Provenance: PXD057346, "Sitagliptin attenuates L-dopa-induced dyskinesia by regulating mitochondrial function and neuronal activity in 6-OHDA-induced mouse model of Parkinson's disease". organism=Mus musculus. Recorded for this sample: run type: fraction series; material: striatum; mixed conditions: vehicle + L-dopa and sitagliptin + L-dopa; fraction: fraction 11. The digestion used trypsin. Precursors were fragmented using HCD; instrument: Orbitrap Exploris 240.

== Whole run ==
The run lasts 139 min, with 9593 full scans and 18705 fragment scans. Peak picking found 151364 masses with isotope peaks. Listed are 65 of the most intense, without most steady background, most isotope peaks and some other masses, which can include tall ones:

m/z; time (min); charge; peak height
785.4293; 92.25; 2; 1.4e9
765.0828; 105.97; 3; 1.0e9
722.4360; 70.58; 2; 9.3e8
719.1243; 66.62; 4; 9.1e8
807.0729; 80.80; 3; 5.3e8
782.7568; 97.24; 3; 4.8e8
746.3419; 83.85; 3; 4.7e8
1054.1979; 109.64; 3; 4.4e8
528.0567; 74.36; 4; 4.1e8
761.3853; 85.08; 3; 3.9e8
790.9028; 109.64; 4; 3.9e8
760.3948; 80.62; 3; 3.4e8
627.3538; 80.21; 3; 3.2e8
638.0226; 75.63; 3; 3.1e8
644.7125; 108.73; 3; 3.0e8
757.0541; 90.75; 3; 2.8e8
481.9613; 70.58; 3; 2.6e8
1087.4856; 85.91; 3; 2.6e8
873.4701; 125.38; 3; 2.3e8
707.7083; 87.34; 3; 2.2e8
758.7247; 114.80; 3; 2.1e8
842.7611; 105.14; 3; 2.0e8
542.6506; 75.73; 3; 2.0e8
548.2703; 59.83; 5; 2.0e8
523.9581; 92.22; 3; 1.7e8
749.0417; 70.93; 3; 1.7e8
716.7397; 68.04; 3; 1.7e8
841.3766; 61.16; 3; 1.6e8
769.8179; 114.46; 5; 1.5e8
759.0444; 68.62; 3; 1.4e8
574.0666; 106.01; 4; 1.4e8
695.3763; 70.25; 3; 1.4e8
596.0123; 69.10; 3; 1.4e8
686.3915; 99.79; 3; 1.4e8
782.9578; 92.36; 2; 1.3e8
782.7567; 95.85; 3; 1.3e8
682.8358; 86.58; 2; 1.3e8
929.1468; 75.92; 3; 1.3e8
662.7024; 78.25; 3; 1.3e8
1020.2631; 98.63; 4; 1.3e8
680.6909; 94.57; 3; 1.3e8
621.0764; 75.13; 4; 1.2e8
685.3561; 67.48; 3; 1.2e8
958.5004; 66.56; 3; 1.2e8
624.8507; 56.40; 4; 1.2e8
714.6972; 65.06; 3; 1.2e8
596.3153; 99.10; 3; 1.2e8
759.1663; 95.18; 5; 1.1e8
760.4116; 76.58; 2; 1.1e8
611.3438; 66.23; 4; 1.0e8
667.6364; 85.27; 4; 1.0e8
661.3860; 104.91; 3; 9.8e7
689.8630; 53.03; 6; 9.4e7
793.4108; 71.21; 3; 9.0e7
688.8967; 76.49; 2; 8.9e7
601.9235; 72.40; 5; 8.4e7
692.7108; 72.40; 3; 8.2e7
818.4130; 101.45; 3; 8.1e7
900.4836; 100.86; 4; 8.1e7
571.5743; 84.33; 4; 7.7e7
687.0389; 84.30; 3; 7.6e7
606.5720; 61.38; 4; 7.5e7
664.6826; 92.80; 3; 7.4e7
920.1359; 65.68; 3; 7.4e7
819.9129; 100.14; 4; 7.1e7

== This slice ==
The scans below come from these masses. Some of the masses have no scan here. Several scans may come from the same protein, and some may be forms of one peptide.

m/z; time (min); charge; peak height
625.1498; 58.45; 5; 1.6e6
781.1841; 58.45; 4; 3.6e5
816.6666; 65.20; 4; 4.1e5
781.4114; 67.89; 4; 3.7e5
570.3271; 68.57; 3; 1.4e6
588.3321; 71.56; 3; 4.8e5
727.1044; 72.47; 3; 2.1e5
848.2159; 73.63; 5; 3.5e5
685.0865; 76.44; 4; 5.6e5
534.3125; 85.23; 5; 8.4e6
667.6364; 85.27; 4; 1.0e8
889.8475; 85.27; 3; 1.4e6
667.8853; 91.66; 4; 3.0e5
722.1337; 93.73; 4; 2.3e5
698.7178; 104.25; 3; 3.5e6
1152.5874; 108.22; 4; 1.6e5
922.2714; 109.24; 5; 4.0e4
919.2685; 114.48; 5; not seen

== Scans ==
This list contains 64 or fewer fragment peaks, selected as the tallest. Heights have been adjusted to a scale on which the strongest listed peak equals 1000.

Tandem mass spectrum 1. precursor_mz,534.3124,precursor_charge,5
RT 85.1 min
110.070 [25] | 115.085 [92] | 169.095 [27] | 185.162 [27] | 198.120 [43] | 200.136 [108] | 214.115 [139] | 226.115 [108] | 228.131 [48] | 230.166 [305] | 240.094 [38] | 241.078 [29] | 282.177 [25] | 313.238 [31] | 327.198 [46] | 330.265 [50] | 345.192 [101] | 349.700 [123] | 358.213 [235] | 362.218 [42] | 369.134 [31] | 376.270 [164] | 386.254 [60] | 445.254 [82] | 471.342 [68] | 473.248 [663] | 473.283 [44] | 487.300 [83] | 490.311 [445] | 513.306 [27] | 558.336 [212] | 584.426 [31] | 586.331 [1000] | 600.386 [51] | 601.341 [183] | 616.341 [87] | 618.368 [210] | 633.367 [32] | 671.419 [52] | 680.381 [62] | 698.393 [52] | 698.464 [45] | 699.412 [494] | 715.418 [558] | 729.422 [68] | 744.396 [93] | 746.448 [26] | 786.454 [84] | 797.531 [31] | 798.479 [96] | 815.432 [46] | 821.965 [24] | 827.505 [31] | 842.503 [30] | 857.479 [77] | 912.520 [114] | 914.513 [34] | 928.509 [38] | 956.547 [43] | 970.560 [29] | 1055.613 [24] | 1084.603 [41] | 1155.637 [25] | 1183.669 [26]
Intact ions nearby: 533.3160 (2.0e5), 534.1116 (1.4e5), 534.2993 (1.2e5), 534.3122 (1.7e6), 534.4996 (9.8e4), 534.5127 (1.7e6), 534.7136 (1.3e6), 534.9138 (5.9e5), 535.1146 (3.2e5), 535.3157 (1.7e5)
Sequence: [TMT6plex]-DQLIVNLLK[TMT6plex]EEQAPQNK[TMT6plex], near certain, 99%
Protein: L-lactate dehydrogenase A chain (Ldha, P06151)
Ions assigned:
110.070 [25] none | 115.085 [92] none | 169.095 [27] int(AP) | 185.162 [27] none | 198.120 [43] int(PQ-CO) | 200.136 [108] int(NL-CO) | 214.115 [139] int(VN) | 226.115 [108] int(PQ) | 228.131 [48] int(NL) | 230.166 [305] whole tag | 240.094 [38] none | 241.078 [29] none | 282.177 [25] none | 313.238 [31] none | 327.198 [46] int(IVN) | 330.265 [50] none | 345.192 [101] b1 | 349.700 [123] y4-NH3^2 | 358.213 [235] y4^2 | 362.218 [42] none | 369.134 [31] none | 376.270 [164] y1 | 386.254 [60] none | 445.254 [82] a2 | 471.342 [68] int(LK[TMT6plex]) | 473.248 [663] b2 | 473.283 [44] y2-NH3 | 487.300 [83] int(K[TMT6plex]E) | 490.311 [445] y2 | 513.306 [27] none | 558.336 [212] a3 | 584.426 [31] int(LLK[TMT6plex]) | 586.331 [1000] b3 | 600.386 [51] int(LK[TMT6plex]E) | 601.341 [183] y3-NH3 | 616.341 [87] int(K[TMT6plex]EE) | 618.368 [210] y3 | 633.367 [32] none | 671.419 [52] a4 | 680.381 [62] none | 698.393 [52] y4-NH3 | 698.464 [45] int(NLLK[TMT6plex]) | 699.412 [494] b4 | 715.418 [558] y4 | 729.422 [68] int(LK[TMT6plex]EE) | 744.396 [93] int(K[TMT6plex]EEQ) | 746.448 [26] none | 786.454 [84] y5 | 797.531 [31] none | 798.479 [96] b5 | 815.432 [46] none | 821.965 [24] y10^2 | 827.505 [31] none | 842.503 [30] none | 857.479 [77] none | 912.520 [114] b6 | 914.513 [34] y6 | 928.509 [38] none | 956.547 [43] none | 970.560 [29] none | 1055.613 [24] none | 1084.603 [41] none | 1155.637 [25] none | 1183.669 [26] none

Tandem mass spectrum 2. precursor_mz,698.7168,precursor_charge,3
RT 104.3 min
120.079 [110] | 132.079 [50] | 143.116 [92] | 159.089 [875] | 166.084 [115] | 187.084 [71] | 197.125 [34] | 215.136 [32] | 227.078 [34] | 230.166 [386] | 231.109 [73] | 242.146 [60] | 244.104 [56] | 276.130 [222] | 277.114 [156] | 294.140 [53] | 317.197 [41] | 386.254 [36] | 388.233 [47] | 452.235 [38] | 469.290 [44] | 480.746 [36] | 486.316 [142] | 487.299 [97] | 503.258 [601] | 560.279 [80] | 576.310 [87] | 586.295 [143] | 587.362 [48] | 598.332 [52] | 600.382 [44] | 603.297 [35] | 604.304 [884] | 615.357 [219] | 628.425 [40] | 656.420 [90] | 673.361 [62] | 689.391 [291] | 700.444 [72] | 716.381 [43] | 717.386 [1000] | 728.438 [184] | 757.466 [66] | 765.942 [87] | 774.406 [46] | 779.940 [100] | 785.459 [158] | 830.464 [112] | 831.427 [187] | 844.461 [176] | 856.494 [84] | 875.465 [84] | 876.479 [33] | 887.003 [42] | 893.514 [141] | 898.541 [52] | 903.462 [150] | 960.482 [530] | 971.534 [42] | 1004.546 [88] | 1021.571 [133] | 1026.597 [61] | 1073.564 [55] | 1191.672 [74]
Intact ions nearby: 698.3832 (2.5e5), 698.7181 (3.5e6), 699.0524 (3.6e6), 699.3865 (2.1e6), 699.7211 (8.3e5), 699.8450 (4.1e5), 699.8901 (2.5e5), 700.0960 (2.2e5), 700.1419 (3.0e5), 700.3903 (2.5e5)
Sequence: [TMT6plex]-SADTLWGIQK[TMT6plex]ELQF, near certain, 99%
Protein: L-lactate dehydrogenase A chain (Ldha, P06151)
Ions assigned:
120.079 [110] imm(F) | 132.079 [50] none | 143.116 [92] none | 159.089 [875] imm(W) | 166.084 [115] y1 | 187.084 [71] none | 197.125 [34] int(TL-H2O) | 215.136 [32] int(TL) | 227.078 [34] none | 230.166 [386] whole tag | 231.109 [73] none | 242.146 [60] int(IQ) | 244.104 [56] int(WG) | 276.130 [222] y2-H2O | 277.114 [156] y2-NH3 | 294.140 [53] y2 | 317.197 [41] b1 | 386.254 [36] none | 388.233 [47] b2 | 452.235 [38] none | 469.290 [44] int(K[TMT6plex]E-H2O) | 480.746 [36] none | 486.316 [142] int(QK[TMT6plex]) | 487.299 [97] int(K[TMT6plex]E) | 503.258 [601] b3 | 560.279 [80] none | 576.310 [87] a4 | 586.295 [143] b4-H2O | 587.362 [48] none | 598.332 [52] none | 600.382 [44] int(K[TMT6plex]EL) | 603.297 [35] none | 604.304 [884] b4 | 615.357 [219] int(QK[TMT6plex]E) | 628.425 [40] none | 656.420 [90] int(GIQK[TMT6plex]) | 673.361 [62] none | 689.391 [291] a5 | 700.444 [72] none | 716.381 [43] none | 717.386 [1000] b5 | 728.438 [184] int(IQK[TMT6plex]E) | 757.466 [66] none | 765.942 [87] none | 774.406 [46] none | 779.940 [100] b10^2 | 785.459 [158] none | 830.464 [112] none | 831.427 [187] none | 844.461 [176] b11^2 | 856.494 [84] none | 875.465 [84] a6 | 876.479 [33] none | 887.003 [42] none | 893.514 [141] y5 | 898.541 [52] none | 903.462 [150] b6 | 960.482 [530] b7 | 971.534 [42] none | 1004.546 [88] y6-NH3 | 1021.571 [133] y6 | 1026.597 [61] none | 1073.564 [55] b8 | 1191.672 [74] y8

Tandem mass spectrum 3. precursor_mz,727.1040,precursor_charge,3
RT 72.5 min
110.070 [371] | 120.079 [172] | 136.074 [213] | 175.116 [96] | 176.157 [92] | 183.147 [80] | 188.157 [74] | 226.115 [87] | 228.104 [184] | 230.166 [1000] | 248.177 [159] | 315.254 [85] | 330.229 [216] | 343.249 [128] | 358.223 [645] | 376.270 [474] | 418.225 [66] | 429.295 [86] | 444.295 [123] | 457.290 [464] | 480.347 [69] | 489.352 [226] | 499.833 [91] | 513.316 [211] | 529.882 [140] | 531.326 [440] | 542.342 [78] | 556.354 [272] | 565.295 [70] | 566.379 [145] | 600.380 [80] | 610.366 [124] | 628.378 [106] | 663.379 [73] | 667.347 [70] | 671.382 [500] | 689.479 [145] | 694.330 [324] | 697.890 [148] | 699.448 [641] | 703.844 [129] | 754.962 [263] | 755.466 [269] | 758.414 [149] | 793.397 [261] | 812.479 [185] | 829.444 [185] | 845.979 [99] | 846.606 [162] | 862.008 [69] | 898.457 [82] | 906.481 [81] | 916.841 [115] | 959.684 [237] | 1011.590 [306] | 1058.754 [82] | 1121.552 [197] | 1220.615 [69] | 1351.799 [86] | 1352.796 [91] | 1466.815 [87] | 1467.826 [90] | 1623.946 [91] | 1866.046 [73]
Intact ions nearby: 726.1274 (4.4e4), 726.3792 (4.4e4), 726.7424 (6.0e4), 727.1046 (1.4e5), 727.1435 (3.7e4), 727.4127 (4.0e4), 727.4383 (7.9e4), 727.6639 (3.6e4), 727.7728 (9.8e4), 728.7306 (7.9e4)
Sequence: [TMT6plex]-QVVDSAYEVIK[TMT6plex]LK[TMT6plex], near certain, 99%
Protein: L-lactate dehydrogenase A chain (Ldha, P06151)
Ions assigned:
110.070 [371] none | 120.079 [172] none | 136.074 [213] imm(Y) | 175.116 [96] none | 176.157 [92] none | 183.147 [80] none | 188.157 [74] none | 226.115 [87] none | 228.104 [184] none | 230.166 [1000] whole tag | 248.177 [159] none | 315.254 [85] none | 330.229 [216] a1 | 343.249 [128] none | 358.223 [645] b1 | 376.270 [474] y1 | 418.225 [66] none | 429.295 [86] a2 | 444.295 [123] none | 457.290 [464] b2 | 480.347 [69] y4^2 | 489.352 [226] y2 | 499.833 [91] none | 513.316 [211] none | 529.882 [140] y5^2 | 531.326 [440] none | 542.342 [78] none | 556.354 [272] b3 | 565.295 [70] none | 566.379 [145] none | 600.380 [80] none | 610.366 [124] none | 628.378 [106] none | 663.379 [73] none | 667.347 [70] none | 671.382 [500] b4 | 689.479 [145] none | 694.330 [324] none | 697.890 [148] none | 699.448 [641] int(EVIK[TMT6plex]) | 703.844 [129] none | 754.962 [263] y9^2 | 755.466 [269] y9^2 iso1 | 758.414 [149] b5 | 793.397 [261] none | 812.479 [185] y10^2 | 829.444 [185] b6 | 845.979 [99] b11^2 | 846.606 [162] y3 | 862.008 [69] y11^2 | 898.457 [82] none | 906.481 [81] none | 916.841 [115] none | 959.684 [237] y4 | 1011.590 [306] none | 1058.754 [82] y5 | 1121.552 [197] b8 | 1220.615 [69] b9 | 1351.799 [86] none | 1352.796 [91] none | 1466.815 [87] none | 1467.826 [90] none | 1623.946 [91] y10 | 1866.046 [73] none

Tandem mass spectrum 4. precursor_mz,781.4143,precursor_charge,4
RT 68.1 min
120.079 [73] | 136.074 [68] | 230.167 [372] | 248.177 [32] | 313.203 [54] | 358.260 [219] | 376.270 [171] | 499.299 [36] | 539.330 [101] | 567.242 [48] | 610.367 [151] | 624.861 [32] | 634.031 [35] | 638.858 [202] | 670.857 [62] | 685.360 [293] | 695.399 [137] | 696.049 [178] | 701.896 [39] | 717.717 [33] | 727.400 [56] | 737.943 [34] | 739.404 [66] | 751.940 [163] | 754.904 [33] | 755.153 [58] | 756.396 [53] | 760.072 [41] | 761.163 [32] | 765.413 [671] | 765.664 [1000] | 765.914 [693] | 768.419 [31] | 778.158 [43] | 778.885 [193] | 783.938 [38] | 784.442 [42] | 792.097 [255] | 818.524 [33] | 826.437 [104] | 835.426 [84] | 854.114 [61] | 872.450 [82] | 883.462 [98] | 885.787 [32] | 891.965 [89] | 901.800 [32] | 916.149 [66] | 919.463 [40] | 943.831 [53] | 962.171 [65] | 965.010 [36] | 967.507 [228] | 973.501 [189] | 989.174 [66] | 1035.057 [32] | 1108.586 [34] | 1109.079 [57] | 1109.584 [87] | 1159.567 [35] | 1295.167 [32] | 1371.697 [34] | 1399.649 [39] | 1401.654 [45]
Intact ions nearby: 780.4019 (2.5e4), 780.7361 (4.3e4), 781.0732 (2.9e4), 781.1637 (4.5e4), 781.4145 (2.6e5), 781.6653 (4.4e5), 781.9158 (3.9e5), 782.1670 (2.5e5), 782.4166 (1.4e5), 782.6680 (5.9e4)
Sequence: [TMT6plex]-M[Oxidation]VSADAYK[TMT6plex]IIPGSRADFSEAYK[TMT6plex], near certain, 99%
Protein: 2',3'-cyclic-nucleotide 3'-phosphodiesterase (Cnp, P16330)
Ions assigned:
120.079 [73] imm(F) | 136.074 [68] imm(Y) | 230.167 [372] whole tag | 248.177 [32] none | 313.203 [54] none | 358.260 [219] y1-H2O | 376.270 [171] y1 | 499.299 [36] b3-CH4SO | 539.330 [101] y2 | 567.242 [48] none | 610.367 [151] y3 | 624.861 [32] none | 634.031 [35] none | 638.858 [202] none | 670.857 [62] b8^2 | 685.360 [293] b5-CH4SO | 695.399 [137] none | 696.049 [178] none | 701.896 [39] none | 717.717 [33] none | 727.400 [56] b9^2 | 737.943 [34] none | 739.404 [66] y4 | 751.940 [163] none | 754.904 [33] none | 755.153 [58] none | 756.396 [53] b6-CH4SO | 760.072 [41] none | 761.163 [32] none | 765.413 [671] parent-CH4SO^4 | 765.664 [1000] parent-CH4SO^4 iso1 | 765.914 [693] parent-CH4SO^4 iso2 | 768.419 [31] y16^3 | 778.158 [43] none | 778.885 [193] y12^2 | 783.938 [38] b10^2 | 784.442 [42] b10^2 iso1 | 792.097 [255] y17^3 | 818.524 [33] none | 826.437 [104] y5 | 835.426 [84] y13^2 | 854.114 [61] y19^3 | 872.450 [82] none | 883.462 [98] y14-NH3^2 | 885.787 [32] none | 891.965 [89] y14^2 | 901.800 [32] none | 916.149 [66] y21^3 | 919.463 [40] b7-CH4SO | 943.831 [53] none | 962.171 [65] none | 965.010 [36] none | 967.507 [228] none | 973.501 [189] y6 | 989.174 [66] none | 1035.057 [32] none | 1108.586 [34] none | 1109.079 [57] none | 1109.584 [87] none | 1159.567 [35] y8 | 1295.167 [32] none | 1371.697 [34] none | 1399.649 [39] none | 1401.654 [45] none

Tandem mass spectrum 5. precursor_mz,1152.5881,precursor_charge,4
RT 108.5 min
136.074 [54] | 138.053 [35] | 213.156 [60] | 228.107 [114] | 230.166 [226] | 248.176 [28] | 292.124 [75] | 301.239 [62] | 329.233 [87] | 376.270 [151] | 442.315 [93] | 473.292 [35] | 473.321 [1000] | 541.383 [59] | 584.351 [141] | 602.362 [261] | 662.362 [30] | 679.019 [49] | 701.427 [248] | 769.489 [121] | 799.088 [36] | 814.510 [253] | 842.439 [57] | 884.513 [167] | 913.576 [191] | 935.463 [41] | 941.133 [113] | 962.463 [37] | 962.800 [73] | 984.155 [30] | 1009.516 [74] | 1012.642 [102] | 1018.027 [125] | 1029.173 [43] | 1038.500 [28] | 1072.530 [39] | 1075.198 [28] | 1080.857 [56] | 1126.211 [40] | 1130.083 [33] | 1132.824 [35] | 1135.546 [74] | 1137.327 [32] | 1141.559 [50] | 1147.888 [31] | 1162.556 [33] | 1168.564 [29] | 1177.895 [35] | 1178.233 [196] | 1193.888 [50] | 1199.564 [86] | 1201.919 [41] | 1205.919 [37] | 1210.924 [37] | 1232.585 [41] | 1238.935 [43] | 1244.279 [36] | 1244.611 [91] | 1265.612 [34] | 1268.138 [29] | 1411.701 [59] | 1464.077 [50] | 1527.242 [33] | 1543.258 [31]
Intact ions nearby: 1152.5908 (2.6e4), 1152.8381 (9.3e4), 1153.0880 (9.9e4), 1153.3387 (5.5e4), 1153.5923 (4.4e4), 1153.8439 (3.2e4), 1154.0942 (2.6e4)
Sequence: [TMT6plex]-VLVLDDTNHERERLDQLFEM[Oxidation]ADQYQYQVVLVEPK[TMT6plex], very likely, 90%
Protein: 2',3'-cyclic-nucleotide 3'-phosphodiesterase (Cnp, P16330)
Ions assigned:
136.074 [54] imm(Y) | 138.053 [35] none | 213.156 [60] int(LV) | 228.107 [114] none | 230.166 [226] whole tag | 248.176 [28] none | 292.124 [75] int(QY) | 301.239 [62] a1 | 329.233 [87] b1 | 376.270 [151] y1 | 442.315 [93] b2 | 473.292 [35] none | 473.321 [1000] y2 | 541.383 [59] b3 | 584.351 [141] y3-H2O | 602.362 [261] y3 | 662.362 [30] none | 679.019 [49] b15^3 | 701.427 [248] y4 | 769.489 [121] b5 | 799.088 [36] none | 814.510 [253] y5 | 842.439 [57] none | 884.513 [167] b6 | 913.576 [191] y6 | 935.463 [41] none | 941.133 [113] none | 962.463 [37] b22^3 | 962.800 [73] b22^3 iso1 | 984.155 [30] none | 1009.516 [74] b15-NH3^2 | 1012.642 [102] y7 | 1018.027 [125] b15^2 | 1029.173 [43] none | 1038.500 [28] none | 1072.530 [39] none | 1075.198 [28] none | 1080.857 [56] none | 1126.211 [40] none | 1130.083 [33] b17-NH3^2 | 1132.824 [35] none | 1135.546 [74] none | 1137.327 [32] none | 1141.559 [50] none | 1147.888 [31] none | 1162.556 [33] none | 1168.564 [29] none | 1177.895 [35] none | 1178.233 [196] none | 1193.888 [50] none | 1199.564 [86] none | 1201.919 [41] none | 1205.919 [37] none | 1210.924 [37] none | 1232.585 [41] none | 1238.935 [43] none | 1244.279 [36] none | 1244.611 [91] none | 1265.612 [34] none | 1268.138 [29] b19-NH3^2 | 1411.701 [59] none | 1464.077 [50] none | 1527.242 [33] none | 1543.258 [31] none

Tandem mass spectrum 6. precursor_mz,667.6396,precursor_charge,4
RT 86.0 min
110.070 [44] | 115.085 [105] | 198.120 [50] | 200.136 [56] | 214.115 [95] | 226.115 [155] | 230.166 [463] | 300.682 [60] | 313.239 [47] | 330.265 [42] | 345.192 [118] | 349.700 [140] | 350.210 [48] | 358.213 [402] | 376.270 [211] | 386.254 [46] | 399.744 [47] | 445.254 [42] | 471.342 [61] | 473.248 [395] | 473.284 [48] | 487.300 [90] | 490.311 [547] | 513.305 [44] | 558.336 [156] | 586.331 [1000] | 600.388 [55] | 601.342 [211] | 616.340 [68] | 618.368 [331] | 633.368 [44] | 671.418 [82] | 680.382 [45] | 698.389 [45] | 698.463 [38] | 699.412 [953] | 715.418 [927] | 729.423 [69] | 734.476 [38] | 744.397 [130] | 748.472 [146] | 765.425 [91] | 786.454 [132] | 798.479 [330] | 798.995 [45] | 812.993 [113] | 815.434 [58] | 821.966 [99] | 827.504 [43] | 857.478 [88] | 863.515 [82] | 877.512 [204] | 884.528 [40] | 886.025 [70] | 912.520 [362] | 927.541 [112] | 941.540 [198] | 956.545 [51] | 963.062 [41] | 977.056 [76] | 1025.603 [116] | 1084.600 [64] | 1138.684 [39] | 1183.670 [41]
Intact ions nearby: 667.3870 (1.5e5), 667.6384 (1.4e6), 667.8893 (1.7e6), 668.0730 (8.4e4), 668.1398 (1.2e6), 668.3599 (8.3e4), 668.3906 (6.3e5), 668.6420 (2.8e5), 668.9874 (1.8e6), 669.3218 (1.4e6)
The same neutral mass as scan 1, at another charge. Shared peaks include scan 1's b6, y1, y2, y3, y4, y4^2, y5 and y10^2.
Sequence: [TMT6plex]-DQLIVNLLK[TMT6plex]EEQAPQNK[TMT6plex], near certain, 99%
Protein: L-lactate dehydrogenase A chain (Ldha, P06151)
Ions assigned:
110.070 [44] none | 115.085 [105] none | 198.120 [50] int(PQ-CO) | 200.136 [56] none | 214.115 [95] int(VN) | 226.115 [155] int(PQ) | 230.166 [463] whole tag | 300.682 [60] none | 313.239 [47] none | 330.265 [42] none | 345.192 [118] b1 | 349.700 [140] y4-NH3^2 | 350.210 [48] none | 358.213 [402] y4^2 | 376.270 [211] y1 | 386.254 [46] none | 399.744 [47] none | 445.254 [42] a2 | 471.342 [61] int(LK[TMT6plex]) | 473.248 [395] b2 | 473.284 [48] y2-NH3 | 487.300 [90] int(K[TMT6plex]E) | 490.311 [547] y2 | 513.305 [44] none | 558.336 [156] a3 | 586.331 [1000] b3 | 600.388 [55] none | 601.342 [211] y3-NH3 | 616.340 [68] int(K[TMT6plex]EE) | 618.368 [331] y3 | 633.368 [44] none | 671.418 [82] a4 | 680.382 [45] none | 698.389 [45] y4-NH3 | 698.463 [38] int(NLLK[TMT6plex]) | 699.412 [953] b4 | 715.418 [927] y4 | 729.423 [69] int(LK[TMT6plex]EE) | 734.476 [38] none | 744.397 [130] int(K[TMT6plex]EEQ) | 748.472 [146] b9^2 | 765.425 [91] y9^2 | 786.454 [132] y5 | 798.479 [330] b5 | 798.995 [45] none | 812.993 [113] b10^2 | 815.434 [58] none | 821.966 [99] y10^2 | 827.504 [43] none | 857.478 [88] none | 863.515 [82] none | 877.512 [204] b11^2 | 884.528 [40] a6 | 886.025 [70] none | 912.520 [362] b6 | 927.541 [112] none | 941.540 [198] b12^2 | 956.545 [51] none | 963.062 [41] none | 977.056 [76] b13^2 | 1025.603 [116] b7 | 1084.600 [64] none | 1138.684 [39] b8 | 1183.670 [41] none

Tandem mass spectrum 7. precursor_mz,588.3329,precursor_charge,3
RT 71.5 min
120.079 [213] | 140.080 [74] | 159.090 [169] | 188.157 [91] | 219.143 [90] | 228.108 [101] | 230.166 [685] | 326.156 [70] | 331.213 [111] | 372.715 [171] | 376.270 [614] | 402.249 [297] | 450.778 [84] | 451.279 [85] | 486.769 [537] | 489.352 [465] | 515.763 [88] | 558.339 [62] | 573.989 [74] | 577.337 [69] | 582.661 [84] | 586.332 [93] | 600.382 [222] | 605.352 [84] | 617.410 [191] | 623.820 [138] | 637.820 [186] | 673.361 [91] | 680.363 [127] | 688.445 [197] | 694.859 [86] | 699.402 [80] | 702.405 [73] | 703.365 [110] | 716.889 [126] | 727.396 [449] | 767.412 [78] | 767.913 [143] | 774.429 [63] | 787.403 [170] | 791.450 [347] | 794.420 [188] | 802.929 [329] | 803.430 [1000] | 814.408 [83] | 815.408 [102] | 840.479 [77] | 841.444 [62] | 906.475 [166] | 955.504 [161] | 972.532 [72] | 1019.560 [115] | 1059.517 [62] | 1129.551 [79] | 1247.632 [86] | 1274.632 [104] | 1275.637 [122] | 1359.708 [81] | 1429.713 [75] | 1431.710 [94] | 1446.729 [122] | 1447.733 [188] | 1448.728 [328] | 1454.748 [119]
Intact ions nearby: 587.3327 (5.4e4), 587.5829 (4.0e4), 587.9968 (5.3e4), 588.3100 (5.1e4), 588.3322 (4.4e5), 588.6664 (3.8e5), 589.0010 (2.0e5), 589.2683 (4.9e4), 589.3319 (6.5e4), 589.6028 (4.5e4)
Sequence: [TMT6plex]-TAWRLDCAQLK[TMT6plex], near certain, 99%
Protein: 2',3'-cyclic-nucleotide 3'-phosphodiesterase (Cnp, P16330)
Ions assigned:
120.079 [213] none | 140.080 [74] none | 159.090 [169] imm(W) | 188.157 [91] none | 219.143 [90] none | 228.108 [101] none | 230.166 [685] whole tag | 326.156 [70] none | 331.213 [111] b1 | 372.715 [171] b4^2 | 376.270 [614] y1 | 402.249 [297] b2 | 450.778 [84] none | 451.279 [85] none | 486.769 [537] b6^2 | 489.352 [465] y2 | 515.763 [88] none | 558.339 [62] none | 573.989 [74] none | 577.337 [69] none | 582.661 [84] none | 586.332 [93] none | 600.382 [222] y3-NH3 | 605.352 [84] none | 617.410 [191] y3 | 623.820 [138] none | 637.820 [186] b9^2 | 673.361 [91] none | 680.363 [127] none | 688.445 [197] y4 | 694.859 [86] none | 699.402 [80] none | 702.405 [73] none | 703.365 [110] none | 716.889 [126] y10^2 | 727.396 [449] b4-NH3 | 767.412 [78] none | 767.913 [143] none | 774.429 [63] y5-NH3 | 787.403 [170] none | 791.450 [347] y5 | 794.420 [188] none | 802.929 [329] none | 803.430 [1000] none | 814.408 [83] none | 815.408 [102] none | 840.479 [77] b5-NH3 | 841.444 [62] none | 906.475 [166] y6 | 955.504 [161] b6-NH3 | 972.532 [72] b6 | 1019.560 [115] y7 | 1059.517 [62] none | 1129.551 [79] b8-NH3 | 1247.632 [86] none | 1274.632 [104] b9 | 1275.637 [122] b9 iso1 | 1359.708 [81] none | 1429.713 [75] none | 1431.710 [94] none | 1446.729 [122] none | 1447.733 [188] none | 1448.728 [328] none | 1454.748 [119] none

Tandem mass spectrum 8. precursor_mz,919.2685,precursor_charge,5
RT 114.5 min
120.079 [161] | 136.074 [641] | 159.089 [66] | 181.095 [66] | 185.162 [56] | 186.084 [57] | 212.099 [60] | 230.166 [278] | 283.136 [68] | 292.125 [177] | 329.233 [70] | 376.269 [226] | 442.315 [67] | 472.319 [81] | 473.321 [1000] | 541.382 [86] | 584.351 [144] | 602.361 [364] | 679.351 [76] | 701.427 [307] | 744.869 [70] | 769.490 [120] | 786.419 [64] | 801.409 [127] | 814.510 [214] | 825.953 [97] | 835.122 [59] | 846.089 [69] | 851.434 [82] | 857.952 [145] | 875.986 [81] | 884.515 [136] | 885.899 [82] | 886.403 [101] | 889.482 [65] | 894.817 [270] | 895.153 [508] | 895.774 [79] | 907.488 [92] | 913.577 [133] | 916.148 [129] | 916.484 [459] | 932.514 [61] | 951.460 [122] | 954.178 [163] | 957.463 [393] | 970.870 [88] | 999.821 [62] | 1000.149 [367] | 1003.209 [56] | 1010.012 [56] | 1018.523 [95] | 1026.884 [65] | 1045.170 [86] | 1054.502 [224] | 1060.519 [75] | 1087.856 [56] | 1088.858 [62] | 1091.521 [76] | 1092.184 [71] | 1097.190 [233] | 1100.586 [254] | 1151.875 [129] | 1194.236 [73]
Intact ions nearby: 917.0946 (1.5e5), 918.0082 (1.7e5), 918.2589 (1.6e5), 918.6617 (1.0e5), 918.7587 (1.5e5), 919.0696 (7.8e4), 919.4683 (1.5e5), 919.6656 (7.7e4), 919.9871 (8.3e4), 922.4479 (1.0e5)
Compared with scan 5, this peptide measures about 15.02 Da lighter. Shared peaks include that scan's b5, b6, y1, y2, y3, y4, y5 and y6. Shifted by that mass, divided by the ion's charge: that scan's b22^3 to 957.463.
Sequence: [TMT6plex]-VLVLDDTN[Deamidated]HERERLDQLFEMADQYQYQVVLVEPK[TMT6plex], very likely, 95%
Protein: 2',3'-cyclic-nucleotide 3'-phosphodiesterase (Cnp, P16330)
Ions assigned:
120.079 [161] imm(F) | 136.074 [641] imm(Y) | 159.089 [66] none | 181.095 [66] none | 185.162 [56] none | 186.084 [57] none | 212.099 [60] none | 230.166 [278] whole tag | 283.136 [68] none | 292.125 [177] int(QY) | 329.233 [70] b1 | 376.269 [226] y1 | 442.315 [67] b2 | 472.319 [81] none | 473.321 [1000] y2 | 541.382 [86] b3 | 584.351 [144] y3-H2O | 602.361 [364] y3 | 679.351 [76] b15^3 | 701.427 [307] y4 | 744.869 [70] none | 769.490 [120] b5 | 786.419 [64] none | 801.409 [127] none | 814.510 [214] y5 | 825.953 [97] none | 835.122 [59] none | 846.089 [69] none | 851.434 [82] none | 857.952 [145] none | 875.986 [81] none | 884.515 [136] b6 | 885.899 [82] none | 886.403 [101] none | 889.482 [65] none | 894.817 [270] none | 895.153 [508] none | 895.774 [79] none | 907.488 [92] none | 913.577 [133] y6 | 916.148 [129] none | 916.484 [459] none | 932.514 [61] none | 951.460 [122] none | 954.178 [163] none | 957.463 [393] b22^3 | 970.870 [88] none | 999.821 [62] none | 1000.149 [367] b23^3 | 1003.209 [56] none | 1010.012 [56] b15-NH3^2 | 1018.523 [95] b15^2 | 1026.884 [65] none | 1045.170 [86] none | 1054.502 [224] b24^3 | 1060.519 [75] none | 1087.856 [56] none | 1088.858 [62] none | 1091.521 [76] none | 1092.184 [71] none | 1097.190 [233] b25^3 | 1100.586 [254] b8 | 1151.875 [129] none | 1194.236 [73] b27^3

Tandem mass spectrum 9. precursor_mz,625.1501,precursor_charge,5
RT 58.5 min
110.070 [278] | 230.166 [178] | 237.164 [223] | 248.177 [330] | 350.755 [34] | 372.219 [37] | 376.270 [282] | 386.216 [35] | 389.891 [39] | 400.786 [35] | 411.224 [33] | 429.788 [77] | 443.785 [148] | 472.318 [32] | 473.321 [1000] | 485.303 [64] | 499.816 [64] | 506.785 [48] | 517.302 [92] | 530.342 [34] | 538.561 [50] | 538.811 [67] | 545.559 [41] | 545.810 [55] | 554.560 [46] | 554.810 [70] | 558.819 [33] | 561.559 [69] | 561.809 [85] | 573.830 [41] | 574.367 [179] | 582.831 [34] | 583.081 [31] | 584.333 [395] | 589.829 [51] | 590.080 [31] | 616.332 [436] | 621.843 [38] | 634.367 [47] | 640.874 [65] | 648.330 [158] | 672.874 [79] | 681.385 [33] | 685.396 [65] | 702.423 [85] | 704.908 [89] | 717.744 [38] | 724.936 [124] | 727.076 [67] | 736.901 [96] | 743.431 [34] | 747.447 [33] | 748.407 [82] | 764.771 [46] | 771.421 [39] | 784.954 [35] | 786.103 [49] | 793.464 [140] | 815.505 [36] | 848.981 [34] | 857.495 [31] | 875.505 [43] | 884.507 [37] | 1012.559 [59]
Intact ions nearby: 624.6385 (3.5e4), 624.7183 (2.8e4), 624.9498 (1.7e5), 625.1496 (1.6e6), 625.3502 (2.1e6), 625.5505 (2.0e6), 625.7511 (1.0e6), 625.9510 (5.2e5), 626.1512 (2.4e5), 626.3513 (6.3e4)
Sequence: [TMT6plex]-LK[TMT6plex]GEM[Oxidation]M[Oxidation]DLQHGSLFLK[TMT6plex]TPK[TMT6plex], very likely, 90%
Protein: L-lactate dehydrogenase A chain (Ldha, P06151)
Ions assigned:
110.070 [278] imm(H) | 230.166 [178] whole tag | 237.164 [223] y2^2 | 248.177 [330] none | 350.755 [34] b2^2 | 372.219 [37] none | 376.270 [282] y1 | 386.216 [35] none | 389.891 [39] none | 400.786 [35] none | 411.224 [33] none | 429.788 [77] none | 443.785 [148] b4^2 | 472.318 [32] none | 473.321 [1000] y2 | 485.303 [64] none | 499.816 [64] none | 506.785 [48] none | 517.302 [92] b5^2 | 530.342 [34] none | 538.561 [50] none | 538.811 [67] none | 545.559 [41] none | 545.810 [55] none | 554.560 [46] none | 554.810 [70] none | 558.819 [33] none | 561.559 [69] none | 561.809 [85] none | 573.830 [41] none | 574.367 [179] y3 | 582.831 [34] none | 583.081 [31] none | 584.333 [395] none | 589.829 [51] none | 590.080 [31] none | 616.332 [436] none | 621.843 [38] none | 634.367 [47] none | 640.874 [65] none | 648.330 [158] b7^2 | 672.874 [79] none | 681.385 [33] none | 685.396 [65] none | 702.423 [85] none | 704.908 [89] none | 717.744 [38] none | 724.936 [124] none | 727.076 [67] none | 736.901 [96] none | 743.431 [34] none | 747.447 [33] none | 748.407 [82] none | 764.771 [46] none | 771.421 [39] none | 784.954 [35] none | 786.103 [49] none | 793.464 [140] none | 815.505 [36] none | 848.981 [34] none | 857.495 [31] none | 875.505 [43] none | 884.507 [37] none | 1012.559 [59] none

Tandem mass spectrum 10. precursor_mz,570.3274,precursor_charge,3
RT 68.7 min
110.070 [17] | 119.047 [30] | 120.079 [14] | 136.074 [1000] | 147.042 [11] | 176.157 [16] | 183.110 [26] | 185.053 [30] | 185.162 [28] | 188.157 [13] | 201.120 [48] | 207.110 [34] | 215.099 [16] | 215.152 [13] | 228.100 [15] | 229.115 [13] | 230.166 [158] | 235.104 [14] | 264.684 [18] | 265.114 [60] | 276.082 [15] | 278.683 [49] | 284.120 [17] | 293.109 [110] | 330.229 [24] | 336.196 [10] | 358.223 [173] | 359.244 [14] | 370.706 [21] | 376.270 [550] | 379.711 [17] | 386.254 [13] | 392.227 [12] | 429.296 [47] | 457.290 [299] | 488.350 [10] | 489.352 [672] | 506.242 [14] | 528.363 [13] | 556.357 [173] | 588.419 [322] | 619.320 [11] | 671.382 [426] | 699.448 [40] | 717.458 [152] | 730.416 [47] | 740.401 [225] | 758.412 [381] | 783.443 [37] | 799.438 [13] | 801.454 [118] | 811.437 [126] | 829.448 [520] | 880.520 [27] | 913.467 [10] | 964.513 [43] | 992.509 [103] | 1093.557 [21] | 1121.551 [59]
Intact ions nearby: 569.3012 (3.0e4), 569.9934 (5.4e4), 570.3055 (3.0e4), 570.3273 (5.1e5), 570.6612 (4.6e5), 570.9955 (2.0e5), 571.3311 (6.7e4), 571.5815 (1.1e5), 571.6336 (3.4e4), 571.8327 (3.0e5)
Compared with scan 3, the neutral mass is about 470.33 Da lighter. Shared peaks include scan 3's b2, b3, b4, b5, b6, b8, y1 and y2. Shifted by that mass: scan 3's y5 to 588.419 (y3 here).
Sequence: [TMT6plex]-QVVDSAYEVIK[TMT6plex], near certain, 99%
Protein: L-lactate dehydrogenase A chain (Ldha, P06151)
Ions assigned:
110.070 [17] none | 119.047 [30] none | 120.079 [14] none | 136.074 [1000] imm(Y) | 147.042 [11] none | 176.157 [16] none | 183.110 [26] none | 185.053 [30] none | 185.162 [28] none | 188.157 [13] none | 201.120 [48] int(EV-CO) | 207.110 [34] int(AY-CO) | 215.099 [16] int(VD) | 215.152 [13] none | 228.100 [15] none | 229.115 [13] int(EV) | 230.166 [158] whole tag | 235.104 [14] int(AY) | 264.684 [18] none | 265.114 [60] int(YE-CO) | 276.082 [15] none | 278.683 [49] none | 284.120 [17] none | 293.109 [110] int(YE) | 330.229 [24] a1 | 336.196 [10] none | 358.223 [173] b1 | 359.244 [14] y1-NH3 | 370.706 [21] none | 376.270 [550] y1 | 379.711 [17] none | 386.254 [13] none | 392.227 [12] none | 429.296 [47] a2 | 457.290 [299] b2 | 488.350 [10] none | 489.352 [672] y2 | 506.242 [14] none | 528.363 [13] a3 | 556.357 [173] b3 | 588.419 [322] y3 | 619.320 [11] none | 671.382 [426] b4 | 699.448 [40] y4-H2O | 717.458 [152] y4 | 730.416 [47] a5 | 740.401 [225] b5-H2O | 758.412 [381] b5 | 783.443 [37] none | 799.438 [13] none | 801.454 [118] a6 | 811.437 [126] b6-H2O | 829.448 [520] b6 | 880.520 [27] y5 | 913.467 [10] none | 964.513 [43] a7 | 992.509 [103] b7 | 1093.557 [21] a8 | 1121.551 [59] b8

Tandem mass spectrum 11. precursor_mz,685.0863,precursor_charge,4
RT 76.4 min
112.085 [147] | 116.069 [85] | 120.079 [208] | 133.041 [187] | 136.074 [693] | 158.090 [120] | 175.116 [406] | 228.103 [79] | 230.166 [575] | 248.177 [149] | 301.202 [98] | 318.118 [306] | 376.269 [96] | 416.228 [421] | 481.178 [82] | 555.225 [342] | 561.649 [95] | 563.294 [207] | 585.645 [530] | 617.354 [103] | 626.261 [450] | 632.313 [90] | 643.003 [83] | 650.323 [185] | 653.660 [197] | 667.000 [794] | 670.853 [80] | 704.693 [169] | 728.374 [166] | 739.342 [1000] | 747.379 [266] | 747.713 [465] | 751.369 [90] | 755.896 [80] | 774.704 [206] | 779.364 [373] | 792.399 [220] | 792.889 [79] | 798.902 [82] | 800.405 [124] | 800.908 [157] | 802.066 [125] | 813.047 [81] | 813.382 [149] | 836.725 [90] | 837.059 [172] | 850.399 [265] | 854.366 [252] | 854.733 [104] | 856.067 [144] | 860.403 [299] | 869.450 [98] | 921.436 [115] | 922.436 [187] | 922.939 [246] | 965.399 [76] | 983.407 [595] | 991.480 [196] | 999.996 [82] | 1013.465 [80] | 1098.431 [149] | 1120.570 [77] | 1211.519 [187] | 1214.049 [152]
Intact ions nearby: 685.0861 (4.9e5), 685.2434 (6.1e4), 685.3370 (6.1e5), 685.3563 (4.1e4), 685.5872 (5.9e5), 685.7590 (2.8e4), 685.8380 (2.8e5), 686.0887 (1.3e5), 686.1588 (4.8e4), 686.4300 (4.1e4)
Sequence: [TMT6plex]-ADFSEAYK[TMT6plex]RLDEDLAGYC[Carbamidomethyl]R, near certain, 99%
Protein: 2',3'-cyclic-nucleotide 3'-phosphodiesterase (Cnp, P16330)
Ions assigned:
112.085 [147] imm(R-NH3) | 116.069 [85] none | 120.079 [208] imm(F) | 133.041 [187] imm(C(cam)) | 136.074 [693] imm(Y) | 158.090 [120] y1-NH3 | 175.116 [406] y1 | 228.103 [79] none | 230.166 [575] whole tag | 248.177 [149] none | 301.202 [98] b1 | 318.118 [306] y2-NH3 | 376.269 [96] none | 416.228 [421] b2 | 481.178 [82] y3-NH3 | 555.225 [342] y4 | 561.649 [95] none | 563.294 [207] b3 | 585.645 [530] b11^3 | 617.354 [103] none | 626.261 [450] y5 | 632.313 [90] b4-H2O | 643.003 [83] none | 650.323 [185] b4 | 653.660 [197] y14^3 | 667.000 [794] b13^3 | 670.853 [80] none | 704.693 [169] b14^3 | 728.374 [166] b15^3 | 739.342 [1000] y6 | 747.379 [266] b16^3 | 747.713 [465] b16^3 iso1 | 751.369 [90] a5 | 755.896 [80] none | 774.704 [206] y17^3 | 779.364 [373] b5 | 792.399 [220] none | 792.889 [79] none | 798.902 [82] none | 800.405 [124] none | 800.908 [157] none | 802.066 [125] none | 813.047 [81] y18^3 | 813.382 [149] y18^3 iso1 | 836.725 [90] none | 837.059 [172] none | 850.399 [265] b6 | 854.366 [252] y7 | 854.733 [104] none | 856.067 [144] none | 860.403 [299] none | 869.450 [98] b11-NH3^2 | 921.436 [115] none | 922.436 [187] none | 922.939 [246] none | 965.399 [76] y8-H2O | 983.407 [595] y8 | 991.480 [196] b13-NH3^2 | 999.996 [82] b13^2 | 1013.465 [80] b7 | 1098.431 [149] y9 | 1120.570 [77] b16^2 | 1211.519 [187] y10 | 1214.049 [152] none

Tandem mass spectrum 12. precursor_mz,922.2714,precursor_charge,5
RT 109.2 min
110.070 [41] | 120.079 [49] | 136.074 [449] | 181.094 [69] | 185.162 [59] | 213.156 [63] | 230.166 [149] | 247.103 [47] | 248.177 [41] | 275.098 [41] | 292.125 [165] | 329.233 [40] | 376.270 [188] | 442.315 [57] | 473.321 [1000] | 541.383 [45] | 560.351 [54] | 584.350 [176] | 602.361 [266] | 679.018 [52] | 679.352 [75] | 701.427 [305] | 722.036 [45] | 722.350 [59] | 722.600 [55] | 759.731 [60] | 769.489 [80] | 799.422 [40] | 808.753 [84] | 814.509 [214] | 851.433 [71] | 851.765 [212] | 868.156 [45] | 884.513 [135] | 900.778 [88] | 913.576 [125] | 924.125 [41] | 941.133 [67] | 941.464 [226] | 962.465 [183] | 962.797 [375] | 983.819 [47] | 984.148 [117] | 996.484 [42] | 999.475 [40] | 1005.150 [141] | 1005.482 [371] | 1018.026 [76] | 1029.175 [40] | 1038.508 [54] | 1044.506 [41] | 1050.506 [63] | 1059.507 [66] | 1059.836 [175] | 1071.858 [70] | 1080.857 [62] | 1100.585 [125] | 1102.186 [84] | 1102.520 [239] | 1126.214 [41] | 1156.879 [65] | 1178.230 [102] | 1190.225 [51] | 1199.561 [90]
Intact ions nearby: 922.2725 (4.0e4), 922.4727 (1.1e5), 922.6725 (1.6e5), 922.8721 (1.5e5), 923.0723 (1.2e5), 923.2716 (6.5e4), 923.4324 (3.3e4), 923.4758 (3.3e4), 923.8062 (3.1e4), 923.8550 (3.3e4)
The same neutral mass as scan 5, in a different charge state. The peaks in common include that scan's b15^3, b22^3, y1, y2, y3, y4, y5 and y6.
Sequence: [TMT6plex]-VLVLDDTNHERERLDQLFEM[Oxidation]ADQYQYQVVLVEPK[TMT6plex], near certain, 99%
Protein: 2',3'-cyclic-nucleotide 3'-phosphodiesterase (Cnp, P16330)
Ions assigned:
110.070 [41] imm(H) | 120.079 [49] imm(F) | 136.074 [449] imm(Y) | 181.094 [69] none | 185.162 [59] int(LV-CO) | 213.156 [63] int(LV) | 230.166 [149] whole tag | 247.103 [47] none | 248.177 [41] none | 275.098 [41] none | 292.125 [165] int(QY) | 329.233 [40] b1 | 376.270 [188] y1 | 442.315 [57] b2 | 473.321 [1000] y2 | 541.383 [45] b3 | 560.351 [54] none | 584.350 [176] y3-H2O | 602.361 [266] y3 | 679.018 [52] b15^3 | 679.352 [75] b15^3 iso1 | 701.427 [305] y4 | 722.036 [45] none | 722.350 [59] none | 722.600 [55] none | 759.731 [60] none | 769.489 [80] b5 | 799.422 [40] none | 808.753 [84] none | 814.509 [214] y5 | 851.433 [71] b19^3 | 851.765 [212] b19^3 iso1 | 868.156 [45] none | 884.513 [135] b6 | 900.778 [88] none | 913.576 [125] y6 | 924.125 [41] b21^3 | 941.133 [67] none | 941.464 [226] none | 962.465 [183] b22^3 | 962.797 [375] b22^3 iso1 | 983.819 [47] none | 984.148 [117] none | 996.484 [42] none | 999.475 [40] none | 1005.150 [141] b23^3 | 1005.482 [371] b23^3 iso1 | 1018.026 [76] b15^2 | 1029.175 [40] none | 1038.508 [54] none | 1044.506 [41] none | 1050.506 [63] none | 1059.507 [66] b24^3 | 1059.836 [175] b24^3 iso1 | 1071.858 [70] none | 1080.857 [62] none | 1100.585 [125] none | 1102.186 [84] b25^3 | 1102.520 [239] b25^3 iso1 | 1126.214 [41] none | 1156.879 [65] none | 1178.230 [102] none | 1190.225 [51] none | 1199.561 [90] none

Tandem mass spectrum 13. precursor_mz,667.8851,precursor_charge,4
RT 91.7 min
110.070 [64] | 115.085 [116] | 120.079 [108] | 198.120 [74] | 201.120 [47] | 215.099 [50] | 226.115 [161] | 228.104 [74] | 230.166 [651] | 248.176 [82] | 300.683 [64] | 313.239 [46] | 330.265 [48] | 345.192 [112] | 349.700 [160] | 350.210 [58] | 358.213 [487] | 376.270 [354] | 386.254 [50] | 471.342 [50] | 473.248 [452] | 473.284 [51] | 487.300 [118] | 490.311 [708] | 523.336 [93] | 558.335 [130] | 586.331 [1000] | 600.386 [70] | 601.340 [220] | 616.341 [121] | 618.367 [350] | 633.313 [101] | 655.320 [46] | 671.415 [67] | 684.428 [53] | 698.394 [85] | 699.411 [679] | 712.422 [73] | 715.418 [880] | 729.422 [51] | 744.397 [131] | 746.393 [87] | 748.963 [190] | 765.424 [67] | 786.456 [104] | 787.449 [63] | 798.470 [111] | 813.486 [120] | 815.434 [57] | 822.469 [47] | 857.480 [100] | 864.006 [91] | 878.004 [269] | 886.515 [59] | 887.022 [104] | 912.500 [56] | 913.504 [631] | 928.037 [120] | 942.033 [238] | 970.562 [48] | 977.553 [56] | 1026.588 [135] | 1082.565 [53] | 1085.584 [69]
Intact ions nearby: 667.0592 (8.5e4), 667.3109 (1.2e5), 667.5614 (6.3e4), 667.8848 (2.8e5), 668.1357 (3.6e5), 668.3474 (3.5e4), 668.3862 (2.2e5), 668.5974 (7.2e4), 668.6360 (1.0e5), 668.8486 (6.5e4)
Sequence: [TMT6plex]-DQLIVDLLK[TMT6plex]EEQAPQNK[TMT6plex], near certain, 99%
Protein: L-lactate dehydrogenase A chain (Ldha, P06151) (or a close relative)
Ions assigned:
110.070 [64] none | 115.085 [116] none | 120.079 [108] none | 198.120 [74] int(PQ-CO) | 201.120 [47] none | 215.099 [50] int(VD) | 226.115 [161] int(PQ) | 228.104 [74] none | 230.166 [651] whole tag | 248.176 [82] none | 300.683 [64] none | 313.239 [46] none | 330.265 [48] none | 345.192 [112] b1 | 349.700 [160] y4-NH3^2 | 350.210 [58] none | 358.213 [487] y4^2 | 376.270 [354] y1 | 386.254 [50] none | 471.342 [50] int(LK[TMT6plex]) | 473.248 [452] b2 | 473.284 [51] y2-NH3 | 487.300 [118] int(K[TMT6plex]E) | 490.311 [708] y2 | 523.336 [93] none | 558.335 [130] a3 | 586.331 [1000] b3 | 600.386 [70] int(LK[TMT6plex]E) | 601.340 [220] y3-NH3 | 616.341 [121] int(K[TMT6plex]EE) | 618.367 [350] y3 | 633.313 [101] none | 655.320 [46] none | 671.415 [67] a4 | 684.428 [53] none | 698.394 [85] y4-NH3 | 699.411 [679] b4 | 712.422 [73] none | 715.418 [880] y4 | 729.422 [51] int(LK[TMT6plex]EE) | 744.397 [131] int(K[TMT6plex]EEQ) | 746.393 [87] none | 748.963 [190] b9^2 | 765.424 [67] y9^2 | 786.456 [104] y5 | 787.449 [63] none | 798.470 [111] none | 813.486 [120] b10^2 | 815.434 [57] none | 822.469 [47] none | 857.480 [100] none | 864.006 [91] none | 878.004 [269] b11^2 | 886.515 [59] none | 887.022 [104] none | 912.500 [56] none | 913.504 [631] b6 | 928.037 [120] none | 942.033 [238] b12^2 | 970.562 [48] none | 977.553 [56] b13^2 | 1026.588 [135] b7 | 1082.565 [53] none | 1085.584 [69] none

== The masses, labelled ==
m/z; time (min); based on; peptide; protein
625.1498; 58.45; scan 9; [TMT6plex]-LK[TMT6plex]GEM[Oxidation]M[Oxidation]DLQHGSLFLK[TMT6plex]TPK[TMT6plex]; Ldha
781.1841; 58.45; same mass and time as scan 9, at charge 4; [TMT6plex]-LK[TMT6plex]GEM[Oxidation]M[Oxidation]DLQHGSLFLK[TMT6plex]TPK[TMT6plex]; Ldha
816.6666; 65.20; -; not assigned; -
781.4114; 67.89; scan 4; [TMT6plex]-M[Oxidation]VSADAYK[TMT6plex]IIPGSRADFSEAYK[TMT6plex]; Cnp
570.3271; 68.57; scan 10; [TMT6plex]-QVVDSAYEVIK[TMT6plex]; Ldha
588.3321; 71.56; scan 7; [TMT6plex]-TAWRLDCAQLK[TMT6plex]; Cnp
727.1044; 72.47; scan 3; [TMT6plex]-QVVDSAYEVIK[TMT6plex]LK[TMT6plex]; Ldha
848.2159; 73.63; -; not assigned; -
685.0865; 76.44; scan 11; [TMT6plex]-ADFSEAYK[TMT6plex]RLDEDLAGYC[Carbamidomethyl]R; Cnp
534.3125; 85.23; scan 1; [TMT6plex]-DQLIVNLLK[TMT6plex]EEQAPQNK[TMT6plex]; Ldha
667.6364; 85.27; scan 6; [TMT6plex]-DQLIVNLLK[TMT6plex]EEQAPQNK[TMT6plex]; Ldha
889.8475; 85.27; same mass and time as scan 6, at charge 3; [TMT6plex]-DQLIVNLLK[TMT6plex]EEQAPQNK[TMT6plex]; Ldha
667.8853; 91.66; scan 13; [TMT6plex]-DQLIVDLLK[TMT6plex]EEQAPQNK[TMT6plex]; Ldha (or a close relative)
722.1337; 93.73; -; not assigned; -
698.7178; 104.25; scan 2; [TMT6plex]-SADTLWGIQK[TMT6plex]ELQF; Ldha
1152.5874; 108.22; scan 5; [TMT6plex]-VLVLDDTNHERERLDQLFEM[Oxidation]ADQYQYQVVLVEPK[TMT6plex]; Cnp
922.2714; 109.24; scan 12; [TMT6plex]-VLVLDDTNHERERLDQLFEM[Oxidation]ADQYQYQVVLVEPK[TMT6plex]; Cnp
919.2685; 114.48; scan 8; [TMT6plex]-VLVLDDTN[Deamidated]HERERLDQLFEMADQYQYQVVLVEPK[TMT6plex]; Cnp

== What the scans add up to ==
- Scans 1, 2, 3, 6, 9, 10 and 13: 6 peptides of L-lactate dehydrogenase A chain (Ldha, P06151). These scans cover residues 6-22, 58-76, 233-245 and 319-332 of its 332 residues. 1 of the peptides could also come from a close relative.
- Scans 4, 5, 7, 8, 11 and 12: 4 peptides of 2',3'-cyclic-nucleotide 3'-phosphodiesterase (Cnp, P16330). These scans cover residues 80-112 and 117-161 of its 420 residues.